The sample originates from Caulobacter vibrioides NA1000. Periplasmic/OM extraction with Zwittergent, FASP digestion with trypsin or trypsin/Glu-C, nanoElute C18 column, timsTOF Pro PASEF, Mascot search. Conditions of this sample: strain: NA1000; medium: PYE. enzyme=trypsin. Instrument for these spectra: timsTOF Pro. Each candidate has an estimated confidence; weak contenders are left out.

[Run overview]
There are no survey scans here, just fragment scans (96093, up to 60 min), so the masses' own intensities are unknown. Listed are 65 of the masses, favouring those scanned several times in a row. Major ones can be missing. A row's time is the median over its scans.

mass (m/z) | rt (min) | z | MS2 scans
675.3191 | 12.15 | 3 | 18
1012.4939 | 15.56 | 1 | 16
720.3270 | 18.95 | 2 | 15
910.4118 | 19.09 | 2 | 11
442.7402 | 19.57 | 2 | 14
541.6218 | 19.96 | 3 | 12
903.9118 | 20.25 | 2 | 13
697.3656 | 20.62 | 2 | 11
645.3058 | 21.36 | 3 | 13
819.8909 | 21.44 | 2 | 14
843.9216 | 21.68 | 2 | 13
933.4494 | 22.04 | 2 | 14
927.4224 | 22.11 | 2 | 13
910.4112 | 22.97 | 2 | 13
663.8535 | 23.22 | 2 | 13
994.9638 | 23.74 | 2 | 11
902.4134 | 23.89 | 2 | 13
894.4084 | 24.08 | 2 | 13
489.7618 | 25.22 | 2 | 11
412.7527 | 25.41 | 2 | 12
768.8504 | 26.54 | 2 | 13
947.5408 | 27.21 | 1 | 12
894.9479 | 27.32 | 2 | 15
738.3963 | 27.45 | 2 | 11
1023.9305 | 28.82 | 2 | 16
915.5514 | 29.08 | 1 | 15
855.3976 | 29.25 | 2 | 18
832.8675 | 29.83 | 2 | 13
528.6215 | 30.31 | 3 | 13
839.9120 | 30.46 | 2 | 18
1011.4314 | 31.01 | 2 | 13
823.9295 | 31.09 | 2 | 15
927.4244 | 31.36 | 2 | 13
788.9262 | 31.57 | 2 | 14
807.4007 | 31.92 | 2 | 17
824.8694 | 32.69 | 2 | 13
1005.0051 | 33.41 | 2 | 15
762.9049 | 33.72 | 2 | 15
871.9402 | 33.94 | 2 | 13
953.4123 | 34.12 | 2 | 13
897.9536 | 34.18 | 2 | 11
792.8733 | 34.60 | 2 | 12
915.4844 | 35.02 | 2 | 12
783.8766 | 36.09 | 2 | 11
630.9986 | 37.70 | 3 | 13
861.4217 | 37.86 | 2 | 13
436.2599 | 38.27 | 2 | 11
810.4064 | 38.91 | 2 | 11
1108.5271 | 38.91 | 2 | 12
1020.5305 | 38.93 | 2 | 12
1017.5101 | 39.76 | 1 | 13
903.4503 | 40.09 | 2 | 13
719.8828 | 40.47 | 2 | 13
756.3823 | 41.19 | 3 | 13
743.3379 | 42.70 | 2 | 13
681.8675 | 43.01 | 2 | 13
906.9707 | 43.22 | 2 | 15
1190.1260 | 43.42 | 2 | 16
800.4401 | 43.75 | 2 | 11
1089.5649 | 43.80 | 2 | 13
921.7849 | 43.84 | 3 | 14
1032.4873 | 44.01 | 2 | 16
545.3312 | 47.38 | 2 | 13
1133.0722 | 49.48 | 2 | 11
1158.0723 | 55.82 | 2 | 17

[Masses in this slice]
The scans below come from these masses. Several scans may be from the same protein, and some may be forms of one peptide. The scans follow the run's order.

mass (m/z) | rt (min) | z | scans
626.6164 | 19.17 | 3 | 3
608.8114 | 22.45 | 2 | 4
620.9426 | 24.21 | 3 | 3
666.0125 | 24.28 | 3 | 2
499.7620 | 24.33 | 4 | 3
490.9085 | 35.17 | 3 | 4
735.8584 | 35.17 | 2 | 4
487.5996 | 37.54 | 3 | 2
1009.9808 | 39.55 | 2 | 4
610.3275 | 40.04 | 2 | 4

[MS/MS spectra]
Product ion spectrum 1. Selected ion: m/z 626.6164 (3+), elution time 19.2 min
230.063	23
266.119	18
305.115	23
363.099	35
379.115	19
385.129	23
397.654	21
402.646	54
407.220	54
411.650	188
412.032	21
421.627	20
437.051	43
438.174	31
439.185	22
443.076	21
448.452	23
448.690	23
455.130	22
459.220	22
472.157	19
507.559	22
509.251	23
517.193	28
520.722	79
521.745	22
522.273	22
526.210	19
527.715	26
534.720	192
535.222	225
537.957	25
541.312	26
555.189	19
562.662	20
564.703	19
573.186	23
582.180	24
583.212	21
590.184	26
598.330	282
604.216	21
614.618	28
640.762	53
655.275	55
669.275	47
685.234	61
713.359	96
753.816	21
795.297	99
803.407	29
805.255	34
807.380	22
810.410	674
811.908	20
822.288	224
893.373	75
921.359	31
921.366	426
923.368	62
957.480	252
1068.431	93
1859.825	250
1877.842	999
Assigned peaks:
m/z 541.312: y5
m/z 598.330: y6 +G
m/z 713.359: y7 +D
m/z 810.410: y8 +P
m/z 957.480: y9 +F
m/z 363.099: b3 +C(+57.02)DS
m/z 685.234: b6 +HQG
m/z 822.288: b7 +H
m/z 411.650: b7++
m/z 921.366: b8 +V
m/z 1068.431: b9 +F
m/z 534.720: b9++
m/z 640.762: b11++ +PD
m/z 669.275: b12++ +G
m/z 805.255: b7-NH3
m/z 402.646: b7-H2O++
m/z 526.210: b9-NH3++
m/z 893.373: a8
m/z 1877.842: prec
m/z 535.222: b9++ 13C
Top candidate: C(+57.02)DSHQGHVFPDGPAPTR
Confidence: almost certain, 99%

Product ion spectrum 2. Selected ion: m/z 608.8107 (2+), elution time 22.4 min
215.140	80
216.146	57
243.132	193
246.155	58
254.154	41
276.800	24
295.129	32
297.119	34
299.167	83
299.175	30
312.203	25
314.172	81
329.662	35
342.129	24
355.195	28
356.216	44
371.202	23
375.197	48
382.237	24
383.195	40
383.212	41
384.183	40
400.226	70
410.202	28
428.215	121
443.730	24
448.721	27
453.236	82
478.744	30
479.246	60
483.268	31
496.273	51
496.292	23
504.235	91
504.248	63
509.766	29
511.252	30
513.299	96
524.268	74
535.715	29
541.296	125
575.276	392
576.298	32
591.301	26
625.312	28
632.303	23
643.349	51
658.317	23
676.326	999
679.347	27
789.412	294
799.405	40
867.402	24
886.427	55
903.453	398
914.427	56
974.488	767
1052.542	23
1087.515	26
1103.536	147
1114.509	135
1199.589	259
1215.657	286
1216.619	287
Assigned peaks:
m/z 246.155: y2 +AR
m/z 375.197: y3 +E
m/z 504.235: y4 +E
m/z 575.276: y5 +A
m/z 676.326: y6 +T
m/z 789.412: y7 +L
m/z 903.453: y8 +N
m/z 974.488: y9 +A
m/z 1103.536: y10 +E
m/z 243.132: b2 +LE
m/z 314.172: b3 +A
m/z 428.215: b4 +N
m/z 541.296: b5 +L
m/z 658.317: y6-H2O
m/z 329.662: y6-H2O++
m/z 886.427: y8-NH3
m/z 478.744: y9-H2O++
m/z 410.202: b4-H2O
m/z 524.268: b5-NH3
m/z 625.312: b6-NH3
m/z 215.140: a2
m/z 513.299: a5
m/z 1216.619: prec
Top candidate: LEANLTAEEAR
Confidence: almost certain, 99%

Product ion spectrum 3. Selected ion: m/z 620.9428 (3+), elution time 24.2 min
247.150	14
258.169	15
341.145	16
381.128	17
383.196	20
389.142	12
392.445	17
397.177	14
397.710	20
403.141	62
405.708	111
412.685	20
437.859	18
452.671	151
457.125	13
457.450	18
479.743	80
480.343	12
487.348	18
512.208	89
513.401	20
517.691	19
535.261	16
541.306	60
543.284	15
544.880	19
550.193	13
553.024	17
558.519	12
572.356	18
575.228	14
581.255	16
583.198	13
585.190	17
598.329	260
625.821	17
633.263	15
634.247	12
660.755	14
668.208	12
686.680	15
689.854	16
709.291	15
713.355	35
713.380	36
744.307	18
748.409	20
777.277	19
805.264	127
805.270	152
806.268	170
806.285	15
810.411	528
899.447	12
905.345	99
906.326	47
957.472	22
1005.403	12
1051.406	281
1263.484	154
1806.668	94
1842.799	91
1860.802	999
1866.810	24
Against scan 1, this peptide measures about 17.02 Da lighter. Recurring here: that scan's y5, y6, y7, y8 and y9. Shifted by that mass, divided by the ion's charge: that scan's b6 to 668.208, b7 to 805.270, b7++ to 403.141, b9 to 1051.406, b12++ to 660.755.
Assigned peaks:
m/z 541.306: y5
m/z 598.329: y6 +G
m/z 713.355: y7 +D
m/z 810.411: y8 +P
m/z 405.708: y8++
m/z 957.472: y9 +F
m/z 625.821: y12++ +GHV
m/z 689.854: y13++ +Q
m/z 668.208: b6
m/z 805.270: b7 +H
m/z 403.141: b7++
m/z 452.671: b8++ +V
m/z 1051.406: b9 +F
m/z 1263.484: b11 +PD
m/z 660.755: b12++ +G
m/z 709.291: b13++ +P
m/z 517.691: b9-NH3++
m/z 777.277: a7
m/z 1860.802: prec
m/z 341.145: internal DGPA
Top candidate: C(+39.99)DSHQGHVFPDGPAPTR
Confidence: more likely than not, 70%

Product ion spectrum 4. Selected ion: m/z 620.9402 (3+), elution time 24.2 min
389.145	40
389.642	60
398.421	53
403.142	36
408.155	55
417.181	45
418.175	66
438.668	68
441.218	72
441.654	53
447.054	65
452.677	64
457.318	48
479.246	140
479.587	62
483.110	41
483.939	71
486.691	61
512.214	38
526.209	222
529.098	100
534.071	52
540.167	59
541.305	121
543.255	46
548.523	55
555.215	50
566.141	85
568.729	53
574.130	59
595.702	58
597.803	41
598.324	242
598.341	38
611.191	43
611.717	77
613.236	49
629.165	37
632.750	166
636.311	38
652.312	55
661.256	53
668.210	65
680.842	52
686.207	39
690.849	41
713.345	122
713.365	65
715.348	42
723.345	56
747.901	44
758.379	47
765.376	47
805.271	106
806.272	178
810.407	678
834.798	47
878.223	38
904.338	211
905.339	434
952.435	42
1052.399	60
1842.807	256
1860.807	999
Compared with scan 1, this peptide measures about 17.03 Da lighter. The peaks in common include that scan's y5, y6, y7 and y8. Moved by the same mass, divided by the ion's charge: scan 1's b6 to 668.210, b7 to 805.271, b7++ to 403.142, b8 to 904.338, b9++ to 526.209.
Assigned peaks:
m/z 541.305: y5
m/z 598.324: y6 +G
m/z 713.365: y7 +D
m/z 810.407: y8 +P
m/z 479.246: y9++ +F
m/z 758.379: y14++
m/z 611.191: b5
m/z 668.210: b6 +G
m/z 805.271: b7 +H
m/z 403.142: b7++
m/z 904.338: b8 +V
m/z 452.677: b8++
m/z 526.209: b9++ +F
m/z 680.842: y13-H2O++
m/z 1860.807: prec
m/z 417.181: internal FPDG
Top candidate: C(+39.99)DSHQGHVFPDGPAPTR
Confidence: more likely than not, 70%

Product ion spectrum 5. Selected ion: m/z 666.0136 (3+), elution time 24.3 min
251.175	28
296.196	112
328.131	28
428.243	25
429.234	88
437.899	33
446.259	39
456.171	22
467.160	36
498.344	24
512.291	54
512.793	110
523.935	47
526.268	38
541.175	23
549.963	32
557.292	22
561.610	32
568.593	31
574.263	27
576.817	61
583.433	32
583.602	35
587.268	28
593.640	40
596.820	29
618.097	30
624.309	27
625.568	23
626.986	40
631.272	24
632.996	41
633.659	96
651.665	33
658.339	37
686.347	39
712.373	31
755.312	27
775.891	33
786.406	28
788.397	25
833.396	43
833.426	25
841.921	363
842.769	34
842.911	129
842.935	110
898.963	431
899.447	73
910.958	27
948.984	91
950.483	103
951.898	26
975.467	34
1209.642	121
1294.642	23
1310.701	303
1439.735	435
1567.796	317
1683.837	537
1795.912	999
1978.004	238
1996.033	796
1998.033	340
Assigned peaks:
m/z 512.291: y8++
m/z 576.817: y9++ +E
m/z 1209.642: y10 +G
m/z 1310.701: y11 +T
m/z 1439.735: y12 +E
m/z 1567.796: y13 +Q
m/z 841.921: y14++ +D
m/z 561.610: y14+++
m/z 1795.912: y15 +I
m/z 948.984: y16++ +T
m/z 429.234: b4
m/z 557.292: b5 +Q
m/z 686.347: b6 +E
m/z 596.820: y10-NH3++
m/z 775.891: y13-NH3++
m/z 833.396: y14-NH3++
m/z 296.196: b3-H2O
m/z 658.339: a6
m/z 1996.033: prec
Top candidate: VTIDQETGEPRPYVHVR
Confidence: almost certain, 99%

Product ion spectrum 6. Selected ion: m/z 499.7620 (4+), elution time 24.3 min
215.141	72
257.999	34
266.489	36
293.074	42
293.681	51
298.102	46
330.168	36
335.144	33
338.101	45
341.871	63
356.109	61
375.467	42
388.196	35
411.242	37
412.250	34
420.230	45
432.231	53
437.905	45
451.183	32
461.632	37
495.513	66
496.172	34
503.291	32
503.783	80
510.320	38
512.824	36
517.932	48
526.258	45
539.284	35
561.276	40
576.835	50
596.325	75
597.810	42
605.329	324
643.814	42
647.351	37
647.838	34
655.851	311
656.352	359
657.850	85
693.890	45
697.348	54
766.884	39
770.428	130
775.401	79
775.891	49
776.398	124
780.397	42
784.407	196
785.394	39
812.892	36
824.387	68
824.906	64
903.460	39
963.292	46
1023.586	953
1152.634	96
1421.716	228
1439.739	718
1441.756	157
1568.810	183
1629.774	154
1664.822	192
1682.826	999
Assigned peaks:
m/z 411.242: y3 +HVR
m/z 510.320: y4 +V
m/z 770.428: y6 +PY
m/z 1023.586: y8 +PR
m/z 341.871: y8+++
m/z 1152.634: y9 +E
m/z 605.329: y10++ +G
m/z 655.851: y11++ +T
m/z 1439.739: y12 +E
m/z 784.407: y13++ +Q
m/z 1682.826: y14 +D
m/z 656.352: y5-NH3
m/z 503.783: y8-NH3++
m/z 596.325: y10-H2O++
m/z 647.351: y11-NH3++
m/z 1421.716: y12-H2O
m/z 775.401: y13-H2O++
m/z 775.891: y13-NH3++
m/z 1664.822: y14-H2O
m/z 539.284: b5-H2O
m/z 495.513: prec-NH3++++
m/z 215.141: internal TI
m/z 330.168: internal TID
Top candidate: VTIDQETGEPRPYVHVR
Confidence: almost certain, 99%

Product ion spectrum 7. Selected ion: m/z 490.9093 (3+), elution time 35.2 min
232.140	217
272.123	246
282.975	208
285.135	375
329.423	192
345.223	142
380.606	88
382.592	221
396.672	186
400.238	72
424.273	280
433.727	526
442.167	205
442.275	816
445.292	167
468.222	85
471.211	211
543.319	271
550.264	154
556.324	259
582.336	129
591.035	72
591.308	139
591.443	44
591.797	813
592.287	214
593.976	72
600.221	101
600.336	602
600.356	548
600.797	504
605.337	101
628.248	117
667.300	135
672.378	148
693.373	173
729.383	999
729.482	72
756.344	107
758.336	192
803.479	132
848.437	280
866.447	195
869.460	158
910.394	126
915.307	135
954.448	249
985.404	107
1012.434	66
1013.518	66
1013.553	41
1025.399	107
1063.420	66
Assigned peaks:
m/z 232.140: y2 +GR
m/z 345.223: y3 +I
m/z 442.275: y4 +P
m/z 543.319: y5 +T
m/z 600.356: y6 +G
m/z 729.383: y7 +E
m/z 866.447: y8 +H
m/z 433.727: y8++
m/z 1013.518: y9 +F
m/z 272.123: b3 +DGV
m/z 582.336: y6-H2O
m/z 848.437: y8-H2O
m/z 591.797: y10-NH3++
m/z 910.394: b8-H2O
m/z 285.135: internal FH
m/z 471.211: internal WFH
Top candidate: DGVWFHEGTPIGR
Confidence: almost certain, 99%

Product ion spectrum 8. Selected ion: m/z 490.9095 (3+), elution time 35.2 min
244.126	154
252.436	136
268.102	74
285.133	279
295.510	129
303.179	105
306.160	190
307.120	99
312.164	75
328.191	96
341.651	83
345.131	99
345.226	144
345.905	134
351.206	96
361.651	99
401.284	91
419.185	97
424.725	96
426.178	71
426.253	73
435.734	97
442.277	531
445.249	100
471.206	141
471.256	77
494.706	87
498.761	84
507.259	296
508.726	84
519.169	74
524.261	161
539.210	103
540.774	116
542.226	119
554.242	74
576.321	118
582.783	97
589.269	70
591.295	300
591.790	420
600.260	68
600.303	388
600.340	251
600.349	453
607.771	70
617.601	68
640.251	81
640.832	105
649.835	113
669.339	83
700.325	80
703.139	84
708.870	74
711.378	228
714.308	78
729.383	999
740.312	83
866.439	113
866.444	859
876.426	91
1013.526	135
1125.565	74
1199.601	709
The same precursor as scan 7 and at about the same time. The peaks in common include that scan's y3, y4, y6, y7, y8 and y9.
Assigned peaks:
m/z 345.226: y3 +IGR
m/z 442.277: y4 +P
m/z 600.349: y6 +GT
m/z 729.383: y7 +E
m/z 866.444: y8 +H
m/z 1013.526: y9 +F
m/z 507.259: y9++
m/z 1199.601: y10 +W
m/z 600.303: y10++
m/z 649.835: y11++ +V
m/z 711.378: y7-H2O
m/z 424.725: y8-H2O++
m/z 591.295: y10-H2O++
m/z 591.790: y10-NH3++
m/z 640.832: y11-H2O++
m/z 669.339: y12-H2O++
m/z 244.126: a3
m/z 285.133: internal FH
m/z 600.260: internal WFHE
Top candidate: DGVWFHEGTPIGR
Confidence: almost certain, 99%

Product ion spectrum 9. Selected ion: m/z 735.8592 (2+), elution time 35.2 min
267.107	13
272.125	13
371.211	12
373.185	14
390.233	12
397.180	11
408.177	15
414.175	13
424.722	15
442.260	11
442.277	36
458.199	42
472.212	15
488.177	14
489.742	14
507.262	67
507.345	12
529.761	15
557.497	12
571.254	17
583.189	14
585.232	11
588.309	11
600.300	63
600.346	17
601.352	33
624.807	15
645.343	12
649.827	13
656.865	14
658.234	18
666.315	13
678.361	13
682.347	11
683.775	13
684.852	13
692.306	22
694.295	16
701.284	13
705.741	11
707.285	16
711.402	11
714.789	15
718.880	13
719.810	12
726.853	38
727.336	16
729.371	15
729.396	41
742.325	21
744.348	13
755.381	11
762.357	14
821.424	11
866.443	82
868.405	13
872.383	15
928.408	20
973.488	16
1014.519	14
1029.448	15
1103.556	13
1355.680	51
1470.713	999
Same neutral mass as scan 7, in a different charge state and at about the same time. Shared peaks include that scan's b3, y4, y6, y7 and y8.
Assigned peaks:
m/z 442.277: y4
m/z 600.346: y6 +GT
m/z 729.396: y7 +E
m/z 866.443: y8 +H
m/z 507.262: y9++ +F
m/z 600.300: y10++ +W
m/z 649.827: y11++ +V
m/z 1355.680: y12 +G
m/z 272.125: b3 +DGV
m/z 458.199: b4 +W
m/z 742.325: b6 +FH
m/z 928.408: b8 +EG
m/z 1029.448: b9 +T
m/z 424.722: y8-H2O++
m/z 726.853: prec-H2O++
m/z 727.336: prec-NH3++
m/z 1470.713: prec
m/z 414.175: internal FHE
Top candidate: DGVWFHEGTPIGR
Confidence: almost certain, 99%

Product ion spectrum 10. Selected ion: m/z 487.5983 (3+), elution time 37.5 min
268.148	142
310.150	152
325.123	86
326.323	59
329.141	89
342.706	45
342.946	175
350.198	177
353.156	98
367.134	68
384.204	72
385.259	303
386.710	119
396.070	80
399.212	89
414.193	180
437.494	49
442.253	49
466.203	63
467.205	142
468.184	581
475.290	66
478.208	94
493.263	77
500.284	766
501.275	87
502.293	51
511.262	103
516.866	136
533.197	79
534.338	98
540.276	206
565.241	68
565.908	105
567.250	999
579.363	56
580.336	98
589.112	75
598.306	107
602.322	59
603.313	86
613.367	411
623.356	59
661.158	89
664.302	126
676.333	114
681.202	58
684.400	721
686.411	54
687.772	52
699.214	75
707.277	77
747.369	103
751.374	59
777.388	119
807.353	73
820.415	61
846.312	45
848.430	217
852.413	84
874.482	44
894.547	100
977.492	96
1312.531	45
Assigned peaks:
m/z 613.367: y7
m/z 684.400: y8 +A
m/z 342.706: y8++
m/z 894.547: y10 +PI
m/z 567.250: b6
m/z 664.302: b7 +P
m/z 777.388: b8 +I
m/z 848.430: b9 +A
Top candidate: SGGAFFPIAAPGKGLA
Confidence: highly likely, 90%

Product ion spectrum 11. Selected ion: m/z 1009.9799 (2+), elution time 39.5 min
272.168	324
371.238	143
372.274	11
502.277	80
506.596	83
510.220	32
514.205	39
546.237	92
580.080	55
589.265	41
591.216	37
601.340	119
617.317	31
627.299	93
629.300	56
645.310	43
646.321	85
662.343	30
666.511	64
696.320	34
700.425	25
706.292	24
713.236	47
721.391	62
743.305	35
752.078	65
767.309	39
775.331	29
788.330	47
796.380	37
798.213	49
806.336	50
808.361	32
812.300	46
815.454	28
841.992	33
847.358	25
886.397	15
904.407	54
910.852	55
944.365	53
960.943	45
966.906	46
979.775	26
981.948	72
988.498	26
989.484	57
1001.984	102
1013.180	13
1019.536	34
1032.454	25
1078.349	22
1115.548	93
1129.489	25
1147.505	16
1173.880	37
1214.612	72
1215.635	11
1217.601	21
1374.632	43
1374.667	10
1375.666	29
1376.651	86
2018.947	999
Assigned peaks:
m/z 272.168: y2 +PR
m/z 371.238: y3 +V
m/z 502.277: y4 +M
m/z 601.340: y5 +V
m/z 700.425: y6 +V
m/z 815.454: y7 +D
m/z 1115.548: y10 +QDG
m/z 1214.612: y11 +V
m/z 1374.667: y12 +C(+57.02)
m/z 546.237: b5
m/z 645.310: b6 +V
m/z 904.407: b8 +C(+57.02)V
m/z 1032.454: b9 +Q
m/z 1147.505: b10 +D
m/z 627.299: b6-H2O
m/z 886.397: b8-H2O
m/z 1129.489: b10-H2O
m/z 2018.947: prec
Top candidate: SLDETVC(+57.02)VQDGDVVMVPR
Confidence: almost certain, 99%

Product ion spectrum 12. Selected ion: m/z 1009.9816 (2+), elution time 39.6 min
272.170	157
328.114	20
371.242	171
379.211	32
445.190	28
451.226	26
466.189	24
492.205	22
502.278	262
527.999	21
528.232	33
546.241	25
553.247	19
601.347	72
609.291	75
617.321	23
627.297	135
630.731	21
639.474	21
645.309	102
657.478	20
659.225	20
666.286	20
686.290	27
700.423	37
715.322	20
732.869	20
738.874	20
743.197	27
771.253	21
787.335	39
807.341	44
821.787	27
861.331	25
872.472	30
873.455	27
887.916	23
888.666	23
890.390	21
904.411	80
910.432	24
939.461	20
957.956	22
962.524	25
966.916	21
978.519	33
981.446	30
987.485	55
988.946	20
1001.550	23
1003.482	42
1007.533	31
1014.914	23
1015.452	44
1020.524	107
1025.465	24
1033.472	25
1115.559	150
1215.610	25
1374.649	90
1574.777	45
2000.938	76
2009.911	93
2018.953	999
The same precursor as scan 11 and at about the same time. The peaks in common include scan 11's b8, y2, y3, y4, y5, y6, y10 and y12.
Assigned peaks:
m/z 272.170: y2 +PR
m/z 371.242: y3 +V
m/z 502.278: y4 +M
m/z 601.347: y5 +V
m/z 700.423: y6 +V
m/z 872.472: y8 +GD
m/z 987.485: y9 +D
m/z 1115.559: y10 +Q
m/z 1374.649: y12 +C(+57.02)V
m/z 1574.777: y14 +TV
m/z 445.190: b4
m/z 546.241: b5 +T
m/z 645.309: b6 +V
m/z 904.411: b8 +C(+57.02)V
m/z 957.956: y17-NH3++
m/z 528.232: b5-H2O
m/z 627.297: b6-H2O
m/z 787.335: b7-H2O
m/z 1015.452: b9-NH3
m/z 2018.953: prec
Top candidate: SLDETVC(+57.02)VQDGDVVMVPR
Confidence: almost certain, 99%

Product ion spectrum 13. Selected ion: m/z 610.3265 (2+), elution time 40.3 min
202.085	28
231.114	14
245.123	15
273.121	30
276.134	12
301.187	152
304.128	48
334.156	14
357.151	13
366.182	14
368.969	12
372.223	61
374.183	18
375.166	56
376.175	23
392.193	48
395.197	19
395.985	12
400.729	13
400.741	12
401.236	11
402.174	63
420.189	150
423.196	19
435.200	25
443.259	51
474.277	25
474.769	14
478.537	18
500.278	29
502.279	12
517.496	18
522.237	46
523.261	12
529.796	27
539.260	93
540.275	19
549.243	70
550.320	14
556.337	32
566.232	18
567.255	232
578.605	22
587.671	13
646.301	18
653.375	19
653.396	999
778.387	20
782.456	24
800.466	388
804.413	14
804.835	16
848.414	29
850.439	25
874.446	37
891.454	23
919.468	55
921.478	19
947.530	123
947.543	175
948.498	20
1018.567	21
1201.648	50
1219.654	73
Compared with scan 10, this peptide measures about 241.13 Da lighter. Recurring here: scan 10's b6 and b9. Shifted by that mass: that scan's y7 to 372.223 (y4 here), y8 to 443.259 (y5 here).
Assigned peaks:
m/z 301.187: y3 +PGK
m/z 372.223: y4 +A
m/z 443.259: y5 +A
m/z 556.337: y6 +I
m/z 653.396: y7 +P
m/z 800.466: y8 +F
m/z 400.741: y8++
m/z 947.530: y9 +F
m/z 474.277: y9++
m/z 1018.567: y10 +A
m/z 202.085: b3 +SGG
m/z 273.121: b4 +A
m/z 420.189: b5 +F
m/z 567.255: b6 +F
m/z 848.414: b9 +PIA
m/z 919.468: b10 +A
m/z 529.796: y11-NH3++
m/z 402.174: b5-H2O
m/z 549.243: b6-H2O
m/z 646.301: b7-H2O
m/z 245.123: a4
m/z 392.193: a5
m/z 539.260: a6
m/z 276.134: internal GAF
m/z 366.182: internal AFF
Top candidate: SGGAFFPIAAPGK
Confidence: almost certain, 99%

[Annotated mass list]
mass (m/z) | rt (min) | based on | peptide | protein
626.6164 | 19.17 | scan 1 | C(+57.02)DSHQGHVFPDGPAPTR | msrB
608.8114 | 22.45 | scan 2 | LEANLTAEEAR | msrB
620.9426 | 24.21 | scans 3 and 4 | C(+39.99)DSHQGHVFPDGPAPTR (uncertain) | msrB, if the peptide is right
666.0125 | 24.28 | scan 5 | VTIDQETGEPRPYVHVR | DUF1285 domain-containing protein (A0A0H3C596)
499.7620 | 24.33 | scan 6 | VTIDQETGEPRPYVHVR | DUF1285 domain-containing protein (A0A0H3C596)
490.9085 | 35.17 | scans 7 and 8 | DGVWFHEGTPIGR | DUF1285 domain-containing protein (A0A0H3C596)
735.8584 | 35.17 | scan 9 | DGVWFHEGTPIGR | DUF1285 domain-containing protein (A0A0H3C596)
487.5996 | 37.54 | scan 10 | SGGAFFPIAAPGKGLA | DUF1285 domain-containing protein (A0A0H3C596)
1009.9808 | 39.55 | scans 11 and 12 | SLDETVC(+57.02)VQDGDVVMVPR | iolB
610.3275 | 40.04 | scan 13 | SGGAFFPIAAPGK | DUF1285 domain-containing protein (A0A0H3C596)

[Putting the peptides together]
- Scans 1 and 2: 2 peptides of Peptide methionine sulfoxide reductase MsrB (msrB, B8GY23). These scans cover residues 25-35 and 113-129 of its 159 residues. Scans 3 and 4 may belong here too.
- Scans 5, 6, 7, 8, 9, 10 and 13: 4 peptides of DUF1285 domain-containing protein (CCNA_00411, A0A0H3C596). These scans cover residues 46-58, 126-142 and 172-187 of its 187 residues.